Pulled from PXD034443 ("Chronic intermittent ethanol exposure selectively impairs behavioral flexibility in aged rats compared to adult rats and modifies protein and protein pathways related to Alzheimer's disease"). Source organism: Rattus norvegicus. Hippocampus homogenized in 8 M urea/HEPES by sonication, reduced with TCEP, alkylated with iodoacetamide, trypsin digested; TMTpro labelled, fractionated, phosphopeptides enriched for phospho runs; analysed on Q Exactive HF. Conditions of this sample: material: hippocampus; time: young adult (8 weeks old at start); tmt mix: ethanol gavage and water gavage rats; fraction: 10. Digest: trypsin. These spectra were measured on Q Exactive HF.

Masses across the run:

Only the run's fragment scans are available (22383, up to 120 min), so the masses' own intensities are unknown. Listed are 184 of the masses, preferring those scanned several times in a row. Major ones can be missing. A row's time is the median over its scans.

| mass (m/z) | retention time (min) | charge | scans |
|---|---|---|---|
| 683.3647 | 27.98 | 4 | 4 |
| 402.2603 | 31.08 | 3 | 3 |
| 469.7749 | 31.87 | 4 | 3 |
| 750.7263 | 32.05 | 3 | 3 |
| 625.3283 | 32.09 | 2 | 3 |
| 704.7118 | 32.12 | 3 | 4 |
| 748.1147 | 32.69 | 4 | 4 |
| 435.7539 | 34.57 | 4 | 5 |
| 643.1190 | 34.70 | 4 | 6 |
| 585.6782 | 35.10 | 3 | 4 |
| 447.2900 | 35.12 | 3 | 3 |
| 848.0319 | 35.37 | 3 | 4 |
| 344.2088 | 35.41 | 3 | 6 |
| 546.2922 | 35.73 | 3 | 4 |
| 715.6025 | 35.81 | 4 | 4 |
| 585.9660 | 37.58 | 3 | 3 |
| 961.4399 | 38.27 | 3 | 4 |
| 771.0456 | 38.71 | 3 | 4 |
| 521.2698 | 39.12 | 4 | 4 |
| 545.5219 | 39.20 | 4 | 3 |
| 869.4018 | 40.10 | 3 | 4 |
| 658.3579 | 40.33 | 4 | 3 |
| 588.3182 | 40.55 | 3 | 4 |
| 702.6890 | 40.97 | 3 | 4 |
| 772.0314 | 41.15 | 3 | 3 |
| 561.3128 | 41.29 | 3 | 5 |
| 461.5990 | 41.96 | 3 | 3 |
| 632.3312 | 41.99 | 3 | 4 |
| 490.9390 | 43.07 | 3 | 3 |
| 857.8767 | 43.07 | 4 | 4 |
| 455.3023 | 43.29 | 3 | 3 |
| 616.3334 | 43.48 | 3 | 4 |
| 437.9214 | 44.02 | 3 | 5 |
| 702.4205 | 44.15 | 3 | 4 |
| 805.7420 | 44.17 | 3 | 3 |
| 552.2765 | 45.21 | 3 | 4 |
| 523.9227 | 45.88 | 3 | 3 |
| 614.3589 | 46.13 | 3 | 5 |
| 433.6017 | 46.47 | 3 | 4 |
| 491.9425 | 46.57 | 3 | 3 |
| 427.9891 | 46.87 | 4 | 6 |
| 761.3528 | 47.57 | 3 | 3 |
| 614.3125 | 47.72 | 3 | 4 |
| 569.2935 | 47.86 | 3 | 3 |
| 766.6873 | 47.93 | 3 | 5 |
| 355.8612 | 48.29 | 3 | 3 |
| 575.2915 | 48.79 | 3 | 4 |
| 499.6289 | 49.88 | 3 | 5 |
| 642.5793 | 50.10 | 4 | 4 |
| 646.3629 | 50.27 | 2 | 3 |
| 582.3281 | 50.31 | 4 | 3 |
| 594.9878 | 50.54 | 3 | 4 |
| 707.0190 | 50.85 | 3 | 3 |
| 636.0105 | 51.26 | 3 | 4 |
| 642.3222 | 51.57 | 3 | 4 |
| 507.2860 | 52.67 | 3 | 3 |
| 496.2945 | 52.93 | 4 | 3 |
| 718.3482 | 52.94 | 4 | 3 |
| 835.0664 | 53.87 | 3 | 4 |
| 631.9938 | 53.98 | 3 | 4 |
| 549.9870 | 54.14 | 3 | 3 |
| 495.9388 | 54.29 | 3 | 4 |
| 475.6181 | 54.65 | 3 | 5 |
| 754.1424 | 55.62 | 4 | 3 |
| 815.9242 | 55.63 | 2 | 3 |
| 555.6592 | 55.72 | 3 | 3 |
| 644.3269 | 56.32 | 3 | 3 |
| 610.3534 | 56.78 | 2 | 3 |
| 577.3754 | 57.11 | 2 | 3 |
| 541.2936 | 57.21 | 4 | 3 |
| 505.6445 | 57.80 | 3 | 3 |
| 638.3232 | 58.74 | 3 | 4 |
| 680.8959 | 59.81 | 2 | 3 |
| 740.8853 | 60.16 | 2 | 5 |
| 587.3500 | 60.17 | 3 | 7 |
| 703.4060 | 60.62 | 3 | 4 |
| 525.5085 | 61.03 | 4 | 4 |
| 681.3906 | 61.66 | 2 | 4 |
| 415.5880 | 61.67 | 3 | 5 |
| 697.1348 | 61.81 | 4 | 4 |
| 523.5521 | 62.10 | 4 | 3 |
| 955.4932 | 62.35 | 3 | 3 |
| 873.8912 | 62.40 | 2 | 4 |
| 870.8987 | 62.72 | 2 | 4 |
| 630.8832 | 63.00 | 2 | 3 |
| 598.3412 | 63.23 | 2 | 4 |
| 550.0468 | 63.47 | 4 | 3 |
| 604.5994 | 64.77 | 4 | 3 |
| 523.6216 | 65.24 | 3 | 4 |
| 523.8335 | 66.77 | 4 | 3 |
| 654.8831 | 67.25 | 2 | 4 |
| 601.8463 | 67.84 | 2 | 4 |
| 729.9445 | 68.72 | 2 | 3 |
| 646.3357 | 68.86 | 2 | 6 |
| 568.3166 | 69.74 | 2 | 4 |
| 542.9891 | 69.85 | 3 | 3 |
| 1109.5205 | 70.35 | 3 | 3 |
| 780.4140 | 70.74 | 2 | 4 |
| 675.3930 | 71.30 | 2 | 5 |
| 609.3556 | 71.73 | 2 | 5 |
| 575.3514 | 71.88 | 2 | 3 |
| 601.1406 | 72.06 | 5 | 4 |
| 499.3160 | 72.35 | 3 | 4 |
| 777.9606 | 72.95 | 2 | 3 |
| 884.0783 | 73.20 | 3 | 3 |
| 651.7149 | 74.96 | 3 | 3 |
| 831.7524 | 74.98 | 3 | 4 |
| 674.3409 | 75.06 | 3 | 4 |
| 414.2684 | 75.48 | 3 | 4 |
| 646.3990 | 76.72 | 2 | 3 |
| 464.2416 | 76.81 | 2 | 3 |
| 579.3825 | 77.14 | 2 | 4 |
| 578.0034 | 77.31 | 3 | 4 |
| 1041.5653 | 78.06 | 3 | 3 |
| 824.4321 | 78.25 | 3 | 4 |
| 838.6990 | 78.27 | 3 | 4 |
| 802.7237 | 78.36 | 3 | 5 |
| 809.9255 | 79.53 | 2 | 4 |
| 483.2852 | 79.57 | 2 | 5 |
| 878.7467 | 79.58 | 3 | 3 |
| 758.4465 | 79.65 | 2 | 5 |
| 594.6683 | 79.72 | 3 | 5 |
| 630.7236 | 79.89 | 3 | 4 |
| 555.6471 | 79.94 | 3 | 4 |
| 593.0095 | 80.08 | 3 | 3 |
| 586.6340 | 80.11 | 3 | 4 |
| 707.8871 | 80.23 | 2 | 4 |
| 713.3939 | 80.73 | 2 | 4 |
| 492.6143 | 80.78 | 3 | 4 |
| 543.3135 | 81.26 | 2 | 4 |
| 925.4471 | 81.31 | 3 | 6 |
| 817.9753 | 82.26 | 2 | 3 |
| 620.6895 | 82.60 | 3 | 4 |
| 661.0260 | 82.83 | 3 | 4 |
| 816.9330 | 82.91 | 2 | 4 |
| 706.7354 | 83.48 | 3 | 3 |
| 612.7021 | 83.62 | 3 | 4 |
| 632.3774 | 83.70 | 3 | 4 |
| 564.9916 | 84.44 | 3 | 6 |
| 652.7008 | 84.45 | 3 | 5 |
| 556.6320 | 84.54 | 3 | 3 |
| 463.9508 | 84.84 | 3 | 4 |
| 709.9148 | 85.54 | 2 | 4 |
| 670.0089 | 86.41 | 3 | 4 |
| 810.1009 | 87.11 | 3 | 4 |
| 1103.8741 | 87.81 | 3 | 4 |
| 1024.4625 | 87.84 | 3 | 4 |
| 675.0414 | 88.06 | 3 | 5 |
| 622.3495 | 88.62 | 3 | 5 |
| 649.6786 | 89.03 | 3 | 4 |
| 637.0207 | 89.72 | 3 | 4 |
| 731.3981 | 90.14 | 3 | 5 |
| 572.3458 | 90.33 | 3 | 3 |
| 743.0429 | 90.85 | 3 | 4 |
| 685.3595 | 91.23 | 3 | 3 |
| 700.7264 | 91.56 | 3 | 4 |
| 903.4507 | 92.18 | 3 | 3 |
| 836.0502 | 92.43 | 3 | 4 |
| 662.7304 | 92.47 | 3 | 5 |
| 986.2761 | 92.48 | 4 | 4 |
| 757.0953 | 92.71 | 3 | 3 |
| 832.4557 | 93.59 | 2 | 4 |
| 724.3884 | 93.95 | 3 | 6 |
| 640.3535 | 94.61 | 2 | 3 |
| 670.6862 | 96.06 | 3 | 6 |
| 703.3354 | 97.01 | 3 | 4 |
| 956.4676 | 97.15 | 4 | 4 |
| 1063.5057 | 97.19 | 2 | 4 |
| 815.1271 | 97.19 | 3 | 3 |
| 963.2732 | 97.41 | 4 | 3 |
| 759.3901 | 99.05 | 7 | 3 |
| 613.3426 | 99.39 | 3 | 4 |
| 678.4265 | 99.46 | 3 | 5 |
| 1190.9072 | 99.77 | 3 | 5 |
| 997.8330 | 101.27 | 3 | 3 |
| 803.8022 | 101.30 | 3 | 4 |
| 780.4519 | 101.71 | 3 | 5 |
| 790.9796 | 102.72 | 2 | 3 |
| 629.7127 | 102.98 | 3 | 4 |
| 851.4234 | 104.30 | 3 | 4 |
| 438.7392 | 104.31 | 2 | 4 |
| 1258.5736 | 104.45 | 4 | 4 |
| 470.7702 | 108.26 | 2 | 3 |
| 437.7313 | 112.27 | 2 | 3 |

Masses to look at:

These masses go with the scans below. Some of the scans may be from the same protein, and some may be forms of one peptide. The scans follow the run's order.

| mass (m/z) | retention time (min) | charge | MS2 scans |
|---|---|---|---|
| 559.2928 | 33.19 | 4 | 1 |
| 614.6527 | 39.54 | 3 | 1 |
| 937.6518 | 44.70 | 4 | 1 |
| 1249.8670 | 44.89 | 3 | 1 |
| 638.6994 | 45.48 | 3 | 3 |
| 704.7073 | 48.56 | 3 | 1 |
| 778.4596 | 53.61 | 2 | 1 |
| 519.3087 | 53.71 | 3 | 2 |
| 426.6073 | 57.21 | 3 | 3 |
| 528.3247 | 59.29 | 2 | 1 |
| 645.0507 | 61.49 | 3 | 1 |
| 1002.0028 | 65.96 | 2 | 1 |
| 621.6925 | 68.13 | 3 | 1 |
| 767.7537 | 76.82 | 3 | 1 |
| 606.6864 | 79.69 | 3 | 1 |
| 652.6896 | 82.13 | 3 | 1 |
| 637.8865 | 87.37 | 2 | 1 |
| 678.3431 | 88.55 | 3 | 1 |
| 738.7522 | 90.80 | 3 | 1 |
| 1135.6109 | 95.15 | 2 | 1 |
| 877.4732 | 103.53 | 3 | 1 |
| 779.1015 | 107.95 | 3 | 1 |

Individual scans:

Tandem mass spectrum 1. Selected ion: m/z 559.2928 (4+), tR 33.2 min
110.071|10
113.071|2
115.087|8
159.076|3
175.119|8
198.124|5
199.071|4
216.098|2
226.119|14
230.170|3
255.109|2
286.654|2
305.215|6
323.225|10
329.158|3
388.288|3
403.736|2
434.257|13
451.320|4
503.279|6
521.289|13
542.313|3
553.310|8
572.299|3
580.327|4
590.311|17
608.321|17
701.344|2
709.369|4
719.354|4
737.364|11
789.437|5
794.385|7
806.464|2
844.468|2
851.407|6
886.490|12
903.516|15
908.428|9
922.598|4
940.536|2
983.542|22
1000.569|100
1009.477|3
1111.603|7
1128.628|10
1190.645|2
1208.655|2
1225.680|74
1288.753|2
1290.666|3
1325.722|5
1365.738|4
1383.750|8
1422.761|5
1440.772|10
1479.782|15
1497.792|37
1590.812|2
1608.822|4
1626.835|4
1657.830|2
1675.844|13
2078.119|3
Interpreted peaks:
ion	m/z
y1 +R	175.119
y5	553.310
y7 +PR	806.464
y7^2+	403.736
y8 +P	903.516
y9 +P	1000.569
y10 +Q	1128.628
y11 +P	1225.680
y13 +GT	1383.750
y14 +G	1440.772
y15 +G	1497.792
y16 +E	1626.835
b1 +(+304.21)-E	434.257
b2 +S	521.289
b3 +S	608.321
b4 +E	737.364
b5 +G	794.385
b6 +G	851.407
b7 +G	908.428
b8 +T	1009.477
y7-NH3	789.437
y8-NH3	886.490
y9-NH3	983.542
y10-NH3	1111.603
y11-NH3	1208.655
y13-H2O	1365.738
y14-H2O	1422.761
y15-H2O	1479.782
y16-H2O	1608.822
b2-H2O	503.279
b3-H2O	590.311
b4-H2O	719.354
a3	580.327
a4	709.369
internal-GT	159.076
internal-PQ-CO	198.124
internal-GGT	216.098
internal-PQ	226.119
tag ion	305.215
Top candidate: (+304.21)-ESSEGGGTPQPPPRPPSPR (confidence 0.99)

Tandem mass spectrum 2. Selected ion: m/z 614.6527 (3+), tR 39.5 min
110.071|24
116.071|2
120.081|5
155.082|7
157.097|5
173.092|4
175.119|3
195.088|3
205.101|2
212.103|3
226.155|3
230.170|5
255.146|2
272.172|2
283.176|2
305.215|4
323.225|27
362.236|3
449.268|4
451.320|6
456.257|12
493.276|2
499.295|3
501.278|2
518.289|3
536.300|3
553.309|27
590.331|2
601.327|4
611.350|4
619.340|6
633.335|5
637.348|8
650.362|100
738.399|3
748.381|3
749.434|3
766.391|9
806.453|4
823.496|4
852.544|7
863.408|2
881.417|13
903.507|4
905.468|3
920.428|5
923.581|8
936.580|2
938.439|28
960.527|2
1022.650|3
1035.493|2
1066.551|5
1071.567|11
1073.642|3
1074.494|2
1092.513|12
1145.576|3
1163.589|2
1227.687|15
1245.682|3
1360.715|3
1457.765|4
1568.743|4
Interpreted peaks:
ion	m/z
y1 +R	175.119
y2 +P	272.172
y4 +PS	456.257
y5 +P	553.309
y6 +P	650.362
y7 +V	749.434
y8 +G	806.453
y9 +P	903.507
y10 +G	960.527
b1 +(+304.21)-G	362.236
b2 +S	449.268
b3 +S	536.300
b4 +T	637.348
b5 +E	766.391
b6 +D	881.417
b7 +G	938.439
b8 +P	1035.493
b9 +G	1092.513
y2-NH3	255.146
y6-NH3	633.335
b3-H2O	518.289
b4-H2O	619.340
b5-H2O	748.381
b6-H2O	863.408
b7-H2O	920.428
b9-H2O	1074.494
a5	738.399
internal-GP	155.082
internal-GV	157.097
internal-GPG	212.103
tag ion	305.215
Top candidate: (+304.21)-GSSTEDGPGVPPPSPR as its M+1 isotope (confidence 0.99)

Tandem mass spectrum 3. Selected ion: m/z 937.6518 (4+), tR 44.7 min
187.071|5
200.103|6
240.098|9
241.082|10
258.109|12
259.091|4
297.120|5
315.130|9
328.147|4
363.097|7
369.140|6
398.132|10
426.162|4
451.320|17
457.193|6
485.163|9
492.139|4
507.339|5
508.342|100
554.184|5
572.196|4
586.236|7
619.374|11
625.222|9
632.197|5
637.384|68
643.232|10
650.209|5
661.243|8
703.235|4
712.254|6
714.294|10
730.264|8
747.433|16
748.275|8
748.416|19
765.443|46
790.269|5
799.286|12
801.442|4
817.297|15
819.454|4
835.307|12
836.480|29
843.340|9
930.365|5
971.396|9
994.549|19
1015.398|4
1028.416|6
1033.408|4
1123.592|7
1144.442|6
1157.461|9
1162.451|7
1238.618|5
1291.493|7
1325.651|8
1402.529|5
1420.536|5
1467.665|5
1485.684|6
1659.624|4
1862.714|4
Interpreted peaks:
ion	m/z
y1 +K(+304.21)	451.320
y2 +G	508.342
y3 +E	637.384
y4 +Q	765.443
y5 +A	836.480
y7 +GT	994.549
y8 +E	1123.592
y9 +D	1238.618
y10 +S	1325.651
y11 +C(+57.02)	1485.684
b2 +EG	187.071
b8	661.243
b9 +S	748.275
b10 +S	835.307
b12 +PT	1033.408
b13 +E	1162.451
b14 +E	1291.493
b15 +E	1420.536
b19	1862.714
y3-H2O	619.374
y4-H2O	747.433
y4-NH3	748.416
y5-NH3	819.454
y11-H2O	1467.665
b5-H2O	398.132
b6-H2O	485.163
b7-H2O	572.196
b8-H2O	643.232
b9-H2O	730.264
b10-H2O	817.297
b12-H2O	1015.398
b13-H2O	1144.442
b15-H2O	1402.529
b17-H2O	1659.624
internal-AQ	200.103
internal-EQ-H2O	240.098
internal-EE-H2O	241.082
internal-EQ	258.109
internal-EE	259.091
internal-EQG-H2O	297.120
internal-EQG	315.130
internal-C(+57.02)SD	363.097
internal-PTEE	457.193
internal-C(+57.02)SDE	492.139
internal-PTEEE	586.236
internal-PTEEEQ	714.294
Top candidate: EGGGDSSASSPTEEEQEQGEISAC(+57.02)SDEGTAQEGK(+304.21) (confidence 0.99)

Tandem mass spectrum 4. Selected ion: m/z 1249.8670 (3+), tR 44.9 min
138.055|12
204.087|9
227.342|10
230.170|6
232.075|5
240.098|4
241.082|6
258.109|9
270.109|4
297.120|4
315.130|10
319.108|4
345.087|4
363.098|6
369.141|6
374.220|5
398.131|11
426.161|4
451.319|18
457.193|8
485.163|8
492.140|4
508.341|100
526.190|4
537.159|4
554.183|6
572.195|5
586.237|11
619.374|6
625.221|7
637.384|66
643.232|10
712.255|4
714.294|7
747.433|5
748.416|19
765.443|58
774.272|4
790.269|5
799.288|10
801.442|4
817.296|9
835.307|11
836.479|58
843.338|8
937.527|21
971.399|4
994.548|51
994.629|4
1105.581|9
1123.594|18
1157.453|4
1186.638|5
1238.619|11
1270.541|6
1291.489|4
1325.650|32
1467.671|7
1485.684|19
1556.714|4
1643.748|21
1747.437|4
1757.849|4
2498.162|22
The same neutral mass as scan 3, at another charge and at about the same time. Shared peaks include scan 3's y3, y4, y5, y7, y8, y9, y10 and y11.
Interpreted peaks:
ion	m/z
y1 +K(+304.21)	451.319
y2 +G	508.341
y3 +E	637.384
y4 +Q	765.443
y5 +A	836.479
y6 +T	937.527
y7 +G	994.548
y8 +E	1123.594
y9 +D	1238.619
y10 +S	1325.650
y11 +C(+57.02)	1485.684
y12 +A	1556.714
y13 +S	1643.748
b10	835.307
b14	1291.489
y3-H2O	619.374
y4-H2O	747.433
y4-NH3	748.416
y4-H2O^2+	374.220
y8-H2O	1105.581
y11-H2O	1467.671
b5-H2O	398.131
b6-H2O	485.163
b7-H2O	572.195
b8-H2O	643.232
b10-H2O	817.296
internal-AC(+57.02)	232.075
internal-EQ-H2O	240.098
internal-EQ	258.109
internal-EQG-H2O	297.120
internal-EQG	315.130
internal-SAC(+57.02)	319.108
internal-C(+57.02)SD-H2O	345.087
internal-C(+57.02)SD	363.098
internal-PTEE	457.193
internal-C(+57.02)SDE	492.140
internal-PTEEE	586.237
internal-PTEEEQ	714.294
Top candidate: EGGGDSSASSPTEEEQEQGEISAC(+57.02)SDEGTAQEGK(+304.21) (confidence 0.90)

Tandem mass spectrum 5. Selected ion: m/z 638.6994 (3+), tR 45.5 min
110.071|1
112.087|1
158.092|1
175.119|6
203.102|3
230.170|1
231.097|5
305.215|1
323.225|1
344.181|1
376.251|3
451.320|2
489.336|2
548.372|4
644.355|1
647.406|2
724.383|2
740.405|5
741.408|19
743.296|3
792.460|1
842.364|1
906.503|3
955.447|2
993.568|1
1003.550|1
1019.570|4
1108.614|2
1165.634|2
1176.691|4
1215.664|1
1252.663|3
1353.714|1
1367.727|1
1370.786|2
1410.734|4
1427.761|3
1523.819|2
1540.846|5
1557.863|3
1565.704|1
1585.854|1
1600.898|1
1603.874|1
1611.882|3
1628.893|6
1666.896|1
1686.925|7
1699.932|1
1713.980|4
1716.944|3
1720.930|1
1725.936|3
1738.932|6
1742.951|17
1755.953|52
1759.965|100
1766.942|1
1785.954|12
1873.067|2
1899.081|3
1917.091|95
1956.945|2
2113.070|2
Interpreted peaks:
ion	m/z
y1 +R	175.119
y8	740.405
b1 +(+304.21)-A	376.251
b2 +L	489.336
b4 +GT	647.406
y1-NH3	158.092
immonium R-NH3	112.087
tag ion	305.215
Top candidate: (+304.21)-ALGTSGNLRPGPSGGLR (confidence 0.90)

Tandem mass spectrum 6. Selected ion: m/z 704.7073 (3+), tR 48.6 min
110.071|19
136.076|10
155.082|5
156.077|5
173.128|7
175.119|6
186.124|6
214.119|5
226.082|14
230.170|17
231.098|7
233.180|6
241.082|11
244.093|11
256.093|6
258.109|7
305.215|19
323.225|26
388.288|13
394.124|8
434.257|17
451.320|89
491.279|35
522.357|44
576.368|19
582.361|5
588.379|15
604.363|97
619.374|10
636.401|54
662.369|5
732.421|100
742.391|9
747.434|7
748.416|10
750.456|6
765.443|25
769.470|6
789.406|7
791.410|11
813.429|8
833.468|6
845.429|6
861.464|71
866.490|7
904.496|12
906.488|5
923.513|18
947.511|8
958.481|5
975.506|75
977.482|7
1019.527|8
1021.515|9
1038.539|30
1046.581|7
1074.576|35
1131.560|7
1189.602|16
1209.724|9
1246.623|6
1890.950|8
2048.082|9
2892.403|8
Interpreted peaks:
ion	m/z
y1 +K(+304.21)	451.320
y2 +A	522.357
y3 +N	636.401
y4 +E	765.443
y5 +T	866.490
y6 +G	923.513
y7 +D	1038.539
b1 +(+304.21)-E	434.257
b2 +G	491.279
b3 +L	604.363
b4 +Q	732.421
b5 +E	861.464
b6 +N	975.506
b7 +V	1074.576
b8 +D	1189.602
b9 +G	1246.623
y3-NH3	619.374
y4-H2O	747.434
y4-NH3	748.416
y6-NH3	906.488
y7-NH3	1021.515
b6-NH3	958.481
a3	576.368
a5	833.468
a6	947.511
a7	1046.581
internal-NV-CO	186.124
internal-NV	214.119
internal-EN-H2O	226.082
internal-TE	231.098
internal-EN	244.093
internal-QE	258.109
tag ion	305.215
Top candidate: (+304.21)-EGLQENVDGTENAK(+304.21) (confidence 0.99)

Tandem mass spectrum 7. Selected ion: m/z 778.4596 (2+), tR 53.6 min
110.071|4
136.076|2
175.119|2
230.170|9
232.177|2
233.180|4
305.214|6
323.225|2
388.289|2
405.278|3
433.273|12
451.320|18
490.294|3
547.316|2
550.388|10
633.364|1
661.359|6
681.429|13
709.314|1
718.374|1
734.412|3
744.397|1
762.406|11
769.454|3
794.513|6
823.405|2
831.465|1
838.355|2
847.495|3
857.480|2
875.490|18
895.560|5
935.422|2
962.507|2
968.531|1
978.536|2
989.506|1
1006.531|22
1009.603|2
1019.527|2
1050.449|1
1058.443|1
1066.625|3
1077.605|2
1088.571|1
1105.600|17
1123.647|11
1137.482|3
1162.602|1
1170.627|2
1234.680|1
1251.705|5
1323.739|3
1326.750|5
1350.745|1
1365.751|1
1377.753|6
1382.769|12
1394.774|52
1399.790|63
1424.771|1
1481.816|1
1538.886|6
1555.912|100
Interpreted peaks:
ion	m/z
y1 +K(+304.21)	451.320
y2 +V	550.388
y3 +M	681.429
y4 +L	794.513
y5 +T	895.560
y6 +N	1009.603
y7 +G	1066.625
y8 +G	1123.647
b1 +(+304.21)-Q	433.273
b2 +G	490.294
b3 +G	547.316
b4 +N	661.359
b5 +T	762.406
b6 +L	875.490
b7 +M	1006.531
b8 +V	1105.600
b5-H2O	744.397
b6-H2O	857.480
b7-NH3	989.506
b8-NH3	1088.571
a1	405.278
a4	633.364
a5	734.412
a6	847.495
a7	978.536
a8	1077.605
prec-H2O^2+	769.454
prec	1555.912
tag ion	305.214
Top candidate: (+304.21)-QGGNTLMVK(+304.21) (confidence 0.99)

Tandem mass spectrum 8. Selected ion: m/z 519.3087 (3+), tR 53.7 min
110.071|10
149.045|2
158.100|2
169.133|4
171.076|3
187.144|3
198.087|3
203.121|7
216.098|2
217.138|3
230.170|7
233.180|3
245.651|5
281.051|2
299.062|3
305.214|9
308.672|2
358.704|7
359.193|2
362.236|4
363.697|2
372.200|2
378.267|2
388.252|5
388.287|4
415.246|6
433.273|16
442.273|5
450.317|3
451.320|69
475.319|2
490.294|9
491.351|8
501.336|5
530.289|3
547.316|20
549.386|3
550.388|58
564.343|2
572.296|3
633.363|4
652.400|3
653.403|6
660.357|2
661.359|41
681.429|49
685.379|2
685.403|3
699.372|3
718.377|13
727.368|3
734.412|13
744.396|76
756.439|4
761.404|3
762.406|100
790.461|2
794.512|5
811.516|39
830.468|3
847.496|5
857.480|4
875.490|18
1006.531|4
Same neutral mass as scan 7, in a different charge state and at about the same time. Shared peaks include that scan's b4, b5, b6, b7, y1, y2, y3 and y4.
Interpreted peaks:
ion	m/z
y1 +K(+304.21)	451.320
y2 +V	550.388
y3 +M	681.429
y4 +L	794.512
b1 +(+304.21)-Q	433.273
b2 +G	490.294
b3 +G	547.316
b4 +N	661.359
b5 +T	762.406
b6 +L	875.490
b7 +M	1006.531
b3-NH3	530.289
b5-H2O	744.396
b6-H2O	857.480
a4	633.363
a5	734.412
a6	847.496
internal-NT-H2O	198.087
internal-NT	216.098
tag ion	305.214
Top candidate: (+304.21)-QGGNTLMVK(+304.21) (confidence 0.99)

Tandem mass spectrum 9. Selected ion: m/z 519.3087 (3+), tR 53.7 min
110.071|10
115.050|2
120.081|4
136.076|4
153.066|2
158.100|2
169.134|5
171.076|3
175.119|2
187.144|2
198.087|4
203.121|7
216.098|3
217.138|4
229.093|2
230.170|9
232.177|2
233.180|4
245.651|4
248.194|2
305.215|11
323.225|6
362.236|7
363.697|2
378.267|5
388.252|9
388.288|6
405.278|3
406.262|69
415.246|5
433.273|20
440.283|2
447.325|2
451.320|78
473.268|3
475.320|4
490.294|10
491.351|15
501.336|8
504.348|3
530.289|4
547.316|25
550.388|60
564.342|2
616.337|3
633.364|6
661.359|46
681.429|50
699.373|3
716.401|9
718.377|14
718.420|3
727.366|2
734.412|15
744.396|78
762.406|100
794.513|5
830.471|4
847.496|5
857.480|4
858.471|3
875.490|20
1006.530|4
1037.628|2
Same precursor as scan 8 and at about the same time. Shared peaks include scan 8's b4, b5, b6, b7, y1, y2, y3 and y4.
Interpreted peaks:
ion	m/z
y1 +K(+304.21)	451.320
y2 +V	550.388
y3 +M	681.429
y4 +L	794.513
b1 +(+304.21)-Q	433.273
b2 +G	490.294
b3 +G	547.316
b4 +N	661.359
b5 +T	762.406
b6 +L	875.490
b7 +M	1006.530
b2-NH3	473.268
b3-NH3	530.289
b5-H2O	744.396
b6-H2O	857.480
b6-NH3	858.471
a1	405.278
a4	633.364
a5	734.412
a6	847.496
internal-GG	115.050
internal-NT-H2O	198.087
internal-NT	216.098
internal-GGN	229.093
tag ion	305.215
Top candidate: (+304.21)-QGGNTLMVK(+304.21) (confidence 0.99)

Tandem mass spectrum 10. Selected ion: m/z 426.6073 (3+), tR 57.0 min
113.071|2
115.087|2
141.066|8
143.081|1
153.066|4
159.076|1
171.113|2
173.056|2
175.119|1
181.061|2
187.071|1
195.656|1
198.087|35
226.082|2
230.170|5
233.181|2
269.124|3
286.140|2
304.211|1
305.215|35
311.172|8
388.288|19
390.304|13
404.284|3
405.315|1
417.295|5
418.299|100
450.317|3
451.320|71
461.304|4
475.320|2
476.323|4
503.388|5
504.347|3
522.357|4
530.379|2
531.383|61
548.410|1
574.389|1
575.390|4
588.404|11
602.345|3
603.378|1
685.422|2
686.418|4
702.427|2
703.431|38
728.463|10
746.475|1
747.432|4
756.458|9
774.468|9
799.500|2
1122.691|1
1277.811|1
Interpreted peaks: none made
Top candidate: no peptide assigned

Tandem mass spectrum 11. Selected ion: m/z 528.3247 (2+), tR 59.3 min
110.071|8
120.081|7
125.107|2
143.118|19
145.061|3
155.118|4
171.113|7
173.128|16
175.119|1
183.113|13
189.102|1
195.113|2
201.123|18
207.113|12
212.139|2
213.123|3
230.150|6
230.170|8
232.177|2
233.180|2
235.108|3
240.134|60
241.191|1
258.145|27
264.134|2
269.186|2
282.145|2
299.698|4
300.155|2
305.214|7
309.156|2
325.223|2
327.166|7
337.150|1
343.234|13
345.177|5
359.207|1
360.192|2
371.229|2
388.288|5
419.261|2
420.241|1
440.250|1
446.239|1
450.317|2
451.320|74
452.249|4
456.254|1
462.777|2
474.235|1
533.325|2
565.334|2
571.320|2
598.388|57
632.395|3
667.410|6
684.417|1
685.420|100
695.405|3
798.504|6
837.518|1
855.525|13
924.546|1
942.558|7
Interpreted peaks:
ion	m/z
y1 +K(+304.21)	451.320
y2 +F	598.388
y3 +S	685.420
y4 +L	798.504
y5 +G	855.525
y6 +S	942.558
b2 +LS	201.123
b3 +G	258.145
b4 +L	371.229
y3-H2O	667.410
y5-H2O	837.518
y5-H2O^2+	419.261
y6-H2O	924.546
y6-H2O^2+	462.777
b2-H2O	183.113
b3-H2O	240.134
b5-H2O	440.250
a2	173.128
a3	230.150
a4	343.234
internal-GL-CO	143.118
internal-SG	145.061
internal-GL	171.113
internal-SF-CO	207.113
internal-SF	235.108
internal-SGLS	345.177
immonium F	120.081
tag ion	305.214
Top candidate: LSGLSFK(+304.21) (confidence 0.99)

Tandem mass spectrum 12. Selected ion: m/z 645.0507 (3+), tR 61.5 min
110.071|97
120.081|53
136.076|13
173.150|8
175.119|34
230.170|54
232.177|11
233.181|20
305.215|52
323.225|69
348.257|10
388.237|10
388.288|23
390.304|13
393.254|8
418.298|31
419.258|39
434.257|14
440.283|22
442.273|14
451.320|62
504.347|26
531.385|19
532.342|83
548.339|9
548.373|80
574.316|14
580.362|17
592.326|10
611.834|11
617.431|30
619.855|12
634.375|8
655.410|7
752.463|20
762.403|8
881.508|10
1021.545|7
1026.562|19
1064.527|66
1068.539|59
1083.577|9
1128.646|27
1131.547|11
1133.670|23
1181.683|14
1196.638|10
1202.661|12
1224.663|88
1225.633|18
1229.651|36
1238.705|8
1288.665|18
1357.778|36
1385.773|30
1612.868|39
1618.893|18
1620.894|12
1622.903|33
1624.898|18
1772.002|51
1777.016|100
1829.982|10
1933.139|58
Interpreted peaks:
ion	m/z
y1 +K(+304.21)	451.320
y2 +P	548.373
y4 +GF	752.463
y5 +E	881.508
b1 +(+304.21)-E	434.257
b4 +K(+304.21)WE	1181.683
b5 +G	1238.705
b5^2+	619.855
b6 +F	1385.773
a6	1357.778
prec	1933.139
immonium F	120.081
tag ion	305.215
Top candidate: (+304.21)-EK(+304.21)WEGFPK(+304.21) (confidence 0.99)

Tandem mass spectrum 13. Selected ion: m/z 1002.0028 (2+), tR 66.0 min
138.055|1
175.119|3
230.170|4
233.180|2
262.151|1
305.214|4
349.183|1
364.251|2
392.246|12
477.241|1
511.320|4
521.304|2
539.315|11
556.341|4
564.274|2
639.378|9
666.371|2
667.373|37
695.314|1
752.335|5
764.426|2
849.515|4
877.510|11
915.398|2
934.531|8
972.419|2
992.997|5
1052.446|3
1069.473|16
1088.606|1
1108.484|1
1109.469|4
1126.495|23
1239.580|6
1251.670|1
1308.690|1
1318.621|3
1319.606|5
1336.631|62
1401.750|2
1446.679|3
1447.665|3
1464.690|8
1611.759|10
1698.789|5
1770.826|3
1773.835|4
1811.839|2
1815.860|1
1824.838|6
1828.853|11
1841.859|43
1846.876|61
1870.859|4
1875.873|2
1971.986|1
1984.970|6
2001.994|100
Interpreted peaks:
ion	m/z
y1 +R	175.119
y2 +S	262.151
y3 +S	349.183
y4 +Q	477.241
y5 +S	564.274
y6 +M	695.314
y7 +G	752.335
y8 +Y	915.398
y9 +G	972.419
y10 +P	1069.473
y11 +G	1126.495
y12 +L	1239.580
y13 +P	1336.631
y14 +Q	1464.690
y15 +F	1611.759
b1 +(+304.21)-S	392.246
b2 +F	539.315
b3 +Q	667.373
b4 +P	764.426
b5 +L	877.510
b6 +G	934.531
b8 +PG	1088.606
b9 +Y	1251.670
b10 +G	1308.690
y10-NH3	1052.446
y11-H2O	1108.484
y11-NH3	1109.469
y13-H2O	1318.621
y13-NH3	1319.606
y14-H2O	1446.679
y14-NH3	1447.665
b2-H2O	521.304
a1	364.251
a2	511.320
a3	639.378
a5	849.515
prec-H2O^2+	992.997
tag ion	305.214
Top candidate: (+304.21)-SFQPLGPGYGMSQSSR (confidence 0.99)

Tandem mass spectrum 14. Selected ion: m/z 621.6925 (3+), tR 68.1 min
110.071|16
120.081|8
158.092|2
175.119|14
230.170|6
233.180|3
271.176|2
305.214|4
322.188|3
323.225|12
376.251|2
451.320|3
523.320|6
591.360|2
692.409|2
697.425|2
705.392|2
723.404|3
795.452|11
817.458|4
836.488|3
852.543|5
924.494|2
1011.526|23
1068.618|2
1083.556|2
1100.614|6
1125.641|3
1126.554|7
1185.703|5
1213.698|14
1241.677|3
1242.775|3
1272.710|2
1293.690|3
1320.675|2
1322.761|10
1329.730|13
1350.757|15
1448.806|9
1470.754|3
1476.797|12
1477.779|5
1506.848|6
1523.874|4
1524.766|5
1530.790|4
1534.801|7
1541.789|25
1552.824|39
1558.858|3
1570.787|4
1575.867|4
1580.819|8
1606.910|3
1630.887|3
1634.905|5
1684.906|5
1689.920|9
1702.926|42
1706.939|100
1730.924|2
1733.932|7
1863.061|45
Interpreted peaks:
ion	m/z
y1 +R	175.119
y5	591.360
y7 +GF	795.452
y8 +E	924.494
y9 +S	1011.526
y10 +D	1126.554
b2 +(+304.21)-K(+304.21)D	852.543
b4 +SE	1068.618
b5 +G	1125.641
b6 +F	1272.710
b7 +G	1329.730
b8 +F	1476.797
b9 +V	1575.867
y1-NH3	158.092
y2-NH3	271.176
a8	1448.806
prec	1863.061
immonium F	120.081
tag ion	305.214
Top candidate: (+304.21)-K(+304.21)DSEGFGFVLR (confidence 0.99)

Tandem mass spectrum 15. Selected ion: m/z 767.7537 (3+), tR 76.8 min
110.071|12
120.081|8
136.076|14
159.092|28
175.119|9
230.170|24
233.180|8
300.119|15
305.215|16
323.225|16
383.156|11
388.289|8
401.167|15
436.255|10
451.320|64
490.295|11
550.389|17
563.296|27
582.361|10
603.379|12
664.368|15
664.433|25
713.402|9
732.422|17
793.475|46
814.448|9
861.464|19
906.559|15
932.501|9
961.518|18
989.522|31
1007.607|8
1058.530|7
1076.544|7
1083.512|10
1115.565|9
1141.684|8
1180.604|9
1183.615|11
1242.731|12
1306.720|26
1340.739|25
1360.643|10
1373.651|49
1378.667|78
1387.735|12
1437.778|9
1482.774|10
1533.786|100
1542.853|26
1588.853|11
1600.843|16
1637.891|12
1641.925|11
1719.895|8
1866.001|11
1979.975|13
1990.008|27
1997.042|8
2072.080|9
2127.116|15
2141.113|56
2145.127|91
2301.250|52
Interpreted peaks:
ion	m/z
y1 +K(+304.21)	451.320
y2 +M	582.361
y3 +M	713.402
y4 +T	814.448
y5 +F	961.518
y6 +D	1076.544
y8 +K(+304.21)E	1637.891
y10 +LD	1866.001
b1 +(+304.21)-M	436.255
b3 +LD	664.368
b6 +K(+304.21)ED	1340.739
b8 +FT	1588.853
b9 +M	1719.895
y6-H2O	1058.530
prec	2301.250
immonium F	120.081
tag ion	305.215
Top candidate: (+304.21)-MLDK(+304.21)EDFTMMK(+304.21) (confidence 0.99)

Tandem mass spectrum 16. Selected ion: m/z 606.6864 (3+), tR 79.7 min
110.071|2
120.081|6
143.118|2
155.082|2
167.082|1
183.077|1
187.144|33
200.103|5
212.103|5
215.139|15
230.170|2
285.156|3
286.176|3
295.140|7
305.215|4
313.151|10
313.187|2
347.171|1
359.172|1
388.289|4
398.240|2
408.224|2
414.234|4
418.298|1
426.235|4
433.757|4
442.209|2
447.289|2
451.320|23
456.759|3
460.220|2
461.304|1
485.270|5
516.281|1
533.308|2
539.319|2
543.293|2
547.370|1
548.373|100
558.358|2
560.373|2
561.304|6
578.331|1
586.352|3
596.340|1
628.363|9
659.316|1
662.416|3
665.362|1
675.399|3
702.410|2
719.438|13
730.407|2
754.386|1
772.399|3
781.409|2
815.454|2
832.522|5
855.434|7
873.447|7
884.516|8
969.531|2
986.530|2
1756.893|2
Interpreted peaks:
ion	m/z
y1 +K(+304.21)	451.320
y2 +P	548.373
y3 +N	662.416
y4 +G	719.438
y5 +L	832.522
b2 +TL	215.139
b3 +A	286.176
b4 +Q	414.234
b5 +F	561.304
b7 +PN	772.399
b8 +T	873.447
b9 +L	986.530
y4-NH3	702.410
b5-H2O	543.293
b7-H2O	754.386
b8-H2O	855.434
a2	187.144
a5	533.308
internal-AQ	200.103
internal-PN	212.103
internal-LGN	285.156
internal-PNT-H2O	295.140
internal-PNT	313.151
internal-LAQ	313.187
internal-AQF	347.171
internal-FPN	359.172
internal-LLGN	398.240
internal-PNTL	426.235
internal-FPNT	460.220
internal-PNTLL	539.319
internal-PNTLLG	596.340
immonium F	120.081
tag ion	305.215
Top candidate: TLAQFPNTLLGNPK(+304.21) (confidence 0.99)

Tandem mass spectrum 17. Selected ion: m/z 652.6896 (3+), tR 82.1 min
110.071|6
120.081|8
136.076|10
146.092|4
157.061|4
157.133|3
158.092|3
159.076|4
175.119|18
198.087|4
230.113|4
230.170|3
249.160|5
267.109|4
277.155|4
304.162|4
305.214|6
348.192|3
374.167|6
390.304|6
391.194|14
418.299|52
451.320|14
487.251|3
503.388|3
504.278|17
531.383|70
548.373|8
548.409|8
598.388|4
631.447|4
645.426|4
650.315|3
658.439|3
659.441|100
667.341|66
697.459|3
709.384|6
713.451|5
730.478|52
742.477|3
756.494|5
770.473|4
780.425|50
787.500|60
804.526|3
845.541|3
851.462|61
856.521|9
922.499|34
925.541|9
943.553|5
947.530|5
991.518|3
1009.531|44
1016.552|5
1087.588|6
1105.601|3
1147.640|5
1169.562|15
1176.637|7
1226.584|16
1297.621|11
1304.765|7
Interpreted peaks:
ion	m/z
y1 +R	175.119
y2 +E	304.162
y3 +S	391.194
y4 +L	504.278
y5 +Y	667.341
y6 +I	780.425
y7 +A	851.462
y8 +A	922.499
y9 +S	1009.531
y10 +C(+57.02)	1169.562
y11 +G	1226.584
y12 +A	1297.621
b1 +(+304.21)-L	418.299
b2 +I	531.383
b3 +Q	659.441
b4 +A	730.478
b5 +G	787.500
b6 +C(+57.02)	947.530
b8 +SA	1105.601
b9 +A	1176.637
y1-NH3	158.092
y3-NH3	374.167
y4-NH3	487.251
y5-NH3	650.315
y9-H2O	991.518
b4-NH3	713.451
b5-NH3	770.473
b7-H2O	1016.552
b8-H2O	1087.588
a1	390.304
a2	503.388
a3	631.447
internal-SA	159.076
internal-SAA	230.113
internal-IY-CO	249.160
internal-IY	277.155
internal-AIY	348.192
immonium Y	136.076
tag ion	305.214
Top candidate: (+304.21)-LIQAGC(+57.02)SAAIYLSER (confidence 0.99)

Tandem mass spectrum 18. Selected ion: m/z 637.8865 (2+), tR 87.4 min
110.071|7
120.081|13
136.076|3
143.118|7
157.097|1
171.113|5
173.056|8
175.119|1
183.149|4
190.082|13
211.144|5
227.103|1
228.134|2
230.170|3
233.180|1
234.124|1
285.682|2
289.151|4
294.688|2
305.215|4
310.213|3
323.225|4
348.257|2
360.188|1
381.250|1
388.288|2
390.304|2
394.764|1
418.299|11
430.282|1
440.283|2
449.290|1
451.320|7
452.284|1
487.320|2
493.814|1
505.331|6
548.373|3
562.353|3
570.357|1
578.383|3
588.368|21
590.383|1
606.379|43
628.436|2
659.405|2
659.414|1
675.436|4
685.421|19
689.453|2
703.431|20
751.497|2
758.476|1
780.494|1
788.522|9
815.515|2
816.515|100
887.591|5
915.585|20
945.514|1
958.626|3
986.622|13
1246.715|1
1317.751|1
Interpreted peaks:
ion	m/z
y2 +GN	190.082
y3 +V	289.151
y4 +A	360.188
b1 +(+304.21)-L	418.299
b2 +S	505.331
b3 +T	606.379
b4 +P	703.431
b5 +L	816.515
b6 +V	915.585
b7 +A	986.622
y2-NH3	173.056
b2-H2O	487.320
b3-H2O	588.368
b4-H2O	685.421
a1	390.304
a3	578.383
a4	675.436
a5	788.522
a6	887.591
a7	958.626
internal-VA-CO	143.118
internal-VG	157.097
internal-VA	171.113
internal-PL-CO	183.149
internal-PL	211.144
internal-AVG	228.134
internal-PLV	310.213
internal-PLVA	381.250
tag ion	305.215
Top candidate: (+304.21)-LSTPLVAVGN (confidence 0.99)

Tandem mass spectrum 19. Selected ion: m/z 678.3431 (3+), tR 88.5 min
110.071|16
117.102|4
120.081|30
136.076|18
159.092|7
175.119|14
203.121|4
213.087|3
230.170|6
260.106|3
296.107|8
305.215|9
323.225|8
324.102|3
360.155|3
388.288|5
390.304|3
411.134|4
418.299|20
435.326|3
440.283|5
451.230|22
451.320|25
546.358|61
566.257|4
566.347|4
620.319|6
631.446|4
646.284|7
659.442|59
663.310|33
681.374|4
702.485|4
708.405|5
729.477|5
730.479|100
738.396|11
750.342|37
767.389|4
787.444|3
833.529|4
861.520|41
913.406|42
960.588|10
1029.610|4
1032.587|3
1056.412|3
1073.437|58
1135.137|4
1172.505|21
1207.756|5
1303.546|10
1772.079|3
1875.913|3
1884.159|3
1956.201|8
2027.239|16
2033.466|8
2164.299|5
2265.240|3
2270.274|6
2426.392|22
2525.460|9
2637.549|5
Interpreted peaks:
ion	m/z
y1 +R	175.119
y3 +FE	451.230
y4 +D	566.257
y5 +P	663.310
y6 +S	750.342
y7 +Y	913.406
y8 +C(+57.02)	1073.437
y9 +V	1172.505
y10 +M	1303.546
b1 +(+304.21)-L	418.299
b2 +Q	546.358
b3 +L	659.442
b4 +A	730.479
b5 +M	861.520
b6 +V	960.588
y5-NH3	646.284
y8-NH3	1056.412
a1	390.304
a3	631.446
a4	702.485
a5	833.529
internal-PD	213.087
internal-VC(+57.02)	260.106
internal-C(+57.02)Y-CO	296.107
internal-C(+57.02)Y	324.102
internal-PDF	360.155
internal-C(+57.02)YS	411.134
immonium F	120.081
immonium Y	136.076
tag ion	305.215
Top candidate: (+304.21)-LQLAMVC(+57.02)YSPDFER (confidence 0.99)

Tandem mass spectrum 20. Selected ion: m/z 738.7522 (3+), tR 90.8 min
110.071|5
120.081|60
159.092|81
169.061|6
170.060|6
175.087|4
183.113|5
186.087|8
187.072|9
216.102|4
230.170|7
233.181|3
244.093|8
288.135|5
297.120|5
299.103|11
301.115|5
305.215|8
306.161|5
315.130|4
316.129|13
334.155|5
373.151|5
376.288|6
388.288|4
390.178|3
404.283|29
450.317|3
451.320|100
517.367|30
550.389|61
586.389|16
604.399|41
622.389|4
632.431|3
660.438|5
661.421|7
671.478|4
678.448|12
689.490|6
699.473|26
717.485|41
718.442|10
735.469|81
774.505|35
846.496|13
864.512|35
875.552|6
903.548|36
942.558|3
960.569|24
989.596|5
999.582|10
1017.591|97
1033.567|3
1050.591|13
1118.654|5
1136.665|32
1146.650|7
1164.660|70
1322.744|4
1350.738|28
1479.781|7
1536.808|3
Interpreted peaks:
ion	m/z
y1 +K(+304.21)	451.320
y2 +V	550.389
y3 +Q	678.448
y4 +G	735.469
y5 +E	864.512
y6 +W	1050.591
b1 +(+304.21)-V	404.283
b2 +L	517.367
b3 +S	604.399
b4 +I	717.485
b5 +G	774.505
b6 +E	903.548
b7 +G	960.569
b8 +G	1017.591
b9 +F	1164.660
b10 +W	1350.738
b11 +E	1479.781
b12 +G	1536.808
y3-H2O	660.438
y3-NH3	661.421
y4-NH3	718.442
y5-H2O	846.496
y6-NH3	1033.567
b3-H2O	586.389
b4-H2O	699.473
b7-H2O	942.558
b8-H2O	999.582
b9-H2O	1146.650
a1	376.288
a4	689.490
a6	875.552
a8	989.596
a9	1136.665
a10	1322.744
internal-GE-H2O	169.061
internal-GQ	186.087
internal-GE	187.072
internal-GEG	244.093
internal-WE-CO	288.135
internal-EGQ-H2O	297.120
internal-GEGG	301.115
internal-FW-CO	306.161
internal-EGQ	315.130
internal-WE	316.129
internal-FW	334.155
internal-WEG	373.151
immonium F	120.081
immonium W	159.092
tag ion	305.215
Top candidate: (+304.21)-VLSIGEGGFWEGQVK(+304.21) (confidence 0.99)

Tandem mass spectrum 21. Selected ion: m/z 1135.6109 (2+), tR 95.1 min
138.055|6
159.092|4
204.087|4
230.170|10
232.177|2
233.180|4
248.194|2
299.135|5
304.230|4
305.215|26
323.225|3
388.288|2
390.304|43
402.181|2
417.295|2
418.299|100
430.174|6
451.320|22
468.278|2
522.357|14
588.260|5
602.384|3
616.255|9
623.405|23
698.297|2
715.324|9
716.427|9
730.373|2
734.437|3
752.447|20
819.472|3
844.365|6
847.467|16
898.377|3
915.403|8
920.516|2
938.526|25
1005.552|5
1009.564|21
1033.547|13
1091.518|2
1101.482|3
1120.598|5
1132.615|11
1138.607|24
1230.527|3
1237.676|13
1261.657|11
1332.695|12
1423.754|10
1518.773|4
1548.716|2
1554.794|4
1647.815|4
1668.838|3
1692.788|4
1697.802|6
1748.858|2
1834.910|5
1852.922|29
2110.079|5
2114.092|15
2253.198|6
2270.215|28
Interpreted peaks:
ion	m/z
y1 +K(+304.21)	451.320
y2 +A	522.357
y3 +T	623.405
y4 +E	752.447
y5 +W	938.526
y6 +A	1009.564
y7 +E	1138.607
y8 +V	1237.676
y9 +W	1423.754
y10 +M	1554.794
y11 +N	1668.838
y13 +PS	1852.922
b1 +(+304.21)-I	418.299
b3 +PS	602.384
b4 +N	716.427
b5 +M	847.467
b6 +W	1033.547
b7 +V	1132.615
b8 +E	1261.657
b9 +A	1332.695
b10 +W	1518.773
b11 +E	1647.815
b12 +T	1748.858
y4-H2O	734.437
y5-H2O	920.516
y7-H2O	1120.598
y13-H2O	1834.910
a1	390.304
a5	819.472
a6	1005.552
prec	2270.215
internal-PSN	299.135
internal-PSNM	430.174
internal-PSNMW	616.255
internal-PSNMWV	715.324
immonium W	159.092
tag ion	305.215
Top candidate: (+304.21)-IPSNMWVEAWETAK(+304.21) (confidence 0.99)

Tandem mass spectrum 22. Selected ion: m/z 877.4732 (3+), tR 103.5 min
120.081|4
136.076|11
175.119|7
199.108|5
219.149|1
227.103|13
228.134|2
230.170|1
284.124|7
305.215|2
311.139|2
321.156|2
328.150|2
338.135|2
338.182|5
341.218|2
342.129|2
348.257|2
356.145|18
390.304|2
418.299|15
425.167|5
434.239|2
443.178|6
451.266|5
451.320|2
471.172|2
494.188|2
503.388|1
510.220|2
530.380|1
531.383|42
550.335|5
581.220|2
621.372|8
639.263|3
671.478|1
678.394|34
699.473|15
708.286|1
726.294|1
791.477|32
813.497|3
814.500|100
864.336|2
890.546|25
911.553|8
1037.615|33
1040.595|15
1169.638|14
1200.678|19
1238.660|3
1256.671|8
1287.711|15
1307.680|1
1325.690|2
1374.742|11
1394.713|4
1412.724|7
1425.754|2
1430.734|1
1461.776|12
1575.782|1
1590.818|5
Interpreted peaks:
ion	m/z
y1 +R	175.119
y2 +Y	338.182
y3 +L	451.266
y4 +V	550.335
y5 +A	621.372
y6 +G	678.394
y7 +I	791.477
y8 +V	890.546
y9 +F	1037.615
y10 +Y	1200.678
y11 +S	1287.711
y12 +S	1374.742
y13 +S	1461.776
y14 +E	1590.818
b1 +(+304.21)-L	418.299
b2 +L	531.383
b4 +PA	699.473
b5 +D	814.500
b6 +P	911.553
b7 +E	1040.595
b8 +E	1169.638
b9 +S	1256.671
b11 +SS	1430.734
y2-NH3	321.156
y3-NH3	434.239
b9-H2O	1238.660
b10-H2O	1325.690
b11-H2O	1412.724
b12-H2O	1575.782
a1	390.304
a2	503.388
a4	671.478
internal-PE-CO	199.108
internal-PE	227.103
internal-GAV	228.134
internal-PAD	284.124
internal-YF	311.139
internal-SSY	338.135
internal-VIGA	341.218
internal-DPE	342.129
internal-PEE	356.145
internal-SSSY	425.167
internal-PEES	443.178
internal-DPEE	471.172
internal-PADPE	510.220
internal-PADPEE	639.263
immonium F	120.081
immonium Y	136.076
tag ion	305.215
Top candidate: (+304.21)-LLPADPEESSSYFVIGAVLYR (confidence 0.99)

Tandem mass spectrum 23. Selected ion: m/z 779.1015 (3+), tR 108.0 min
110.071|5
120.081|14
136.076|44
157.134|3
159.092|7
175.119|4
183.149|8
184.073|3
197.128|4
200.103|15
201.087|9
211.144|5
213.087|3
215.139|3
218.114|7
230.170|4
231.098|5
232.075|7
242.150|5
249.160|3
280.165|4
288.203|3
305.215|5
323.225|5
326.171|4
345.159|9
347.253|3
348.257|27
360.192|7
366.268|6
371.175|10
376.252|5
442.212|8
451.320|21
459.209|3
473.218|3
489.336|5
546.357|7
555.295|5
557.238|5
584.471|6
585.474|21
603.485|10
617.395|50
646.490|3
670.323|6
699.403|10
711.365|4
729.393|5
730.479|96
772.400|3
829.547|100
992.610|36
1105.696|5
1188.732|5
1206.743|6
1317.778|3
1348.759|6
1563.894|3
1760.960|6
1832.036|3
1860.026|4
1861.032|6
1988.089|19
Interpreted peaks:
ion	m/z
y2 +QA	218.114
y7	772.400
b1 +(+304.21)-A	376.252
b2 +L	489.336
b3 +G	546.357
b4 +A	617.395
b5 +I	730.479
b6 +V	829.547
b7 +Y	992.610
b8 +I	1105.696
b9 +T	1206.743
b12 +EID	1563.894
y2-H2O	200.103
y2-NH3	201.087
b9-H2O	1188.732
b10-H2O	1317.778
a1	348.257
internal-PI-CO	183.149
internal-IT-H2O	197.128
internal-PI	211.144
internal-DP	213.087
internal-IT	215.139
internal-TE	231.098
internal-C(+57.02)A	232.075
internal-LQ	242.150
internal-IDP	326.171
internal-IC(+57.02)A	345.159
internal-PIC(+57.02)	371.175
internal-PIC(+57.02)A	442.212
internal-TEID	459.209
internal-C(+57.02)ALQ	473.218
internal-PIC(+57.02)AL	555.295
immonium Y	136.076
tag ion	305.215
Top candidate: (+304.21)-ALGAIVYITEIDPIC(+57.02)ALQA (confidence 0.99)

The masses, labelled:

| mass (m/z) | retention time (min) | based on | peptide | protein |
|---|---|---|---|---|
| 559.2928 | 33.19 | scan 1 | (+304.21)-ESSEGGGTPQPPPRPPSPR | Shank1 |
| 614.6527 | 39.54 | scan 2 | (+304.21)-GSSTEDGPGVPPPSPR as its M+1 isotope | Shank1 |
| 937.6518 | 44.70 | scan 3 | EGGGDSSASSPTEEEQEQGEISAC(+57.02)SDEGTAQEGK(+304.21) | Marcksl1 |
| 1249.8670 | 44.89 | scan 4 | EGGGDSSASSPTEEEQEQGEISAC(+57.02)SDEGTAQEGK(+304.21) | Marcksl1 |
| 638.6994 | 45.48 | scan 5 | (+304.21)-ALGTSGNLRPGPSGGLR | Shank1 |
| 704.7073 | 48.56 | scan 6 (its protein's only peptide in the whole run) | (+304.21)-EGLQENVDGTENAK(+304.21) | Slco1a3 (or a close relative) (rests on one peptide) |
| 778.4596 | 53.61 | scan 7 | (+304.21)-QGGNTLMVK(+304.21) | Shank1 |
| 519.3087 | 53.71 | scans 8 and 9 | (+304.21)-QGGNTLMVK(+304.21) | Shank1 |
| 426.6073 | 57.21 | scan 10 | unassigned | - |
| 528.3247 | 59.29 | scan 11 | LSGLSFK(+304.21) | Marcksl1 |
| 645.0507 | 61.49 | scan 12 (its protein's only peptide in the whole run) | (+304.21)-EK(+304.21)WEGFPK(+304.21) | Bfar (rests on one peptide) |
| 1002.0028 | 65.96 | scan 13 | (+304.21)-SFQPLGPGYGMSQSSR | Clasp2 |
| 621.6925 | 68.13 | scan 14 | (+304.21)-K(+304.21)DSEGFGFVLR | Shank1 |
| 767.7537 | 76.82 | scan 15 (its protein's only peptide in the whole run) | (+304.21)-MLDK(+304.21)EDFTMMK(+304.21) | Gys1 (rests on one peptide) |
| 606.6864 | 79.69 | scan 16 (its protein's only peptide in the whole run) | TLAQFPNTLLGNPK(+304.21) | Kcna1 (rests on one peptide) |
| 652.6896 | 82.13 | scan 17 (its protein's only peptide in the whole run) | (+304.21)-LIQAGC(+57.02)SAAIYLSER | Coq7 (rests on one peptide) |
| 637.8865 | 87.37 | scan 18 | (+304.21)-LSTPLVAVGN | Clasp2 |
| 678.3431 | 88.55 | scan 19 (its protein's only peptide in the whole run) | (+304.21)-LQLAMVC(+57.02)YSPDFER | Gstm2 (rests on one peptide) |
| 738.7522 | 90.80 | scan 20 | (+304.21)-VLSIGEGGFWEGQVK(+304.21) | Shank1 |
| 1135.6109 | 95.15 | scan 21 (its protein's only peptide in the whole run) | (+304.21)-IPSNMWVEAWETAK(+304.21) | Rab3gap1 (rests on one peptide) |
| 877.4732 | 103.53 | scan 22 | (+304.21)-LLPADPEESSSYFVIGAVLYR | Adgrb2 |
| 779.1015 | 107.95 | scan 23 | (+304.21)-ALGAIVYITEIDPIC(+57.02)ALQA | Ahcyl1 |

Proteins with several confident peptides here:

- Scans 1, 2, 5, 7, 8, 9, 14 and 20: 6 peptides of SH3 and multiple ankyrin repeat domains protein 1 (Shank1, Q9WV48). These scans cover residues 583-597, 669-679, 744-752, 1370-1388, 1515-1530 and 1767-1783 of its 2167 residues.
- Scans 3, 4 and 11: 2 peptides of MARCKS-related protein (Marcksl1, Q9EPH2). These scans cover residues 100-106 and 111-144 of its 199 residues.
- Scans 13 and 18: 2 peptides of CLIP-associating protein 2 (Clasp2, Q99JD4). These scans cover residues 435-444 and 551-566 of its 1286 residues.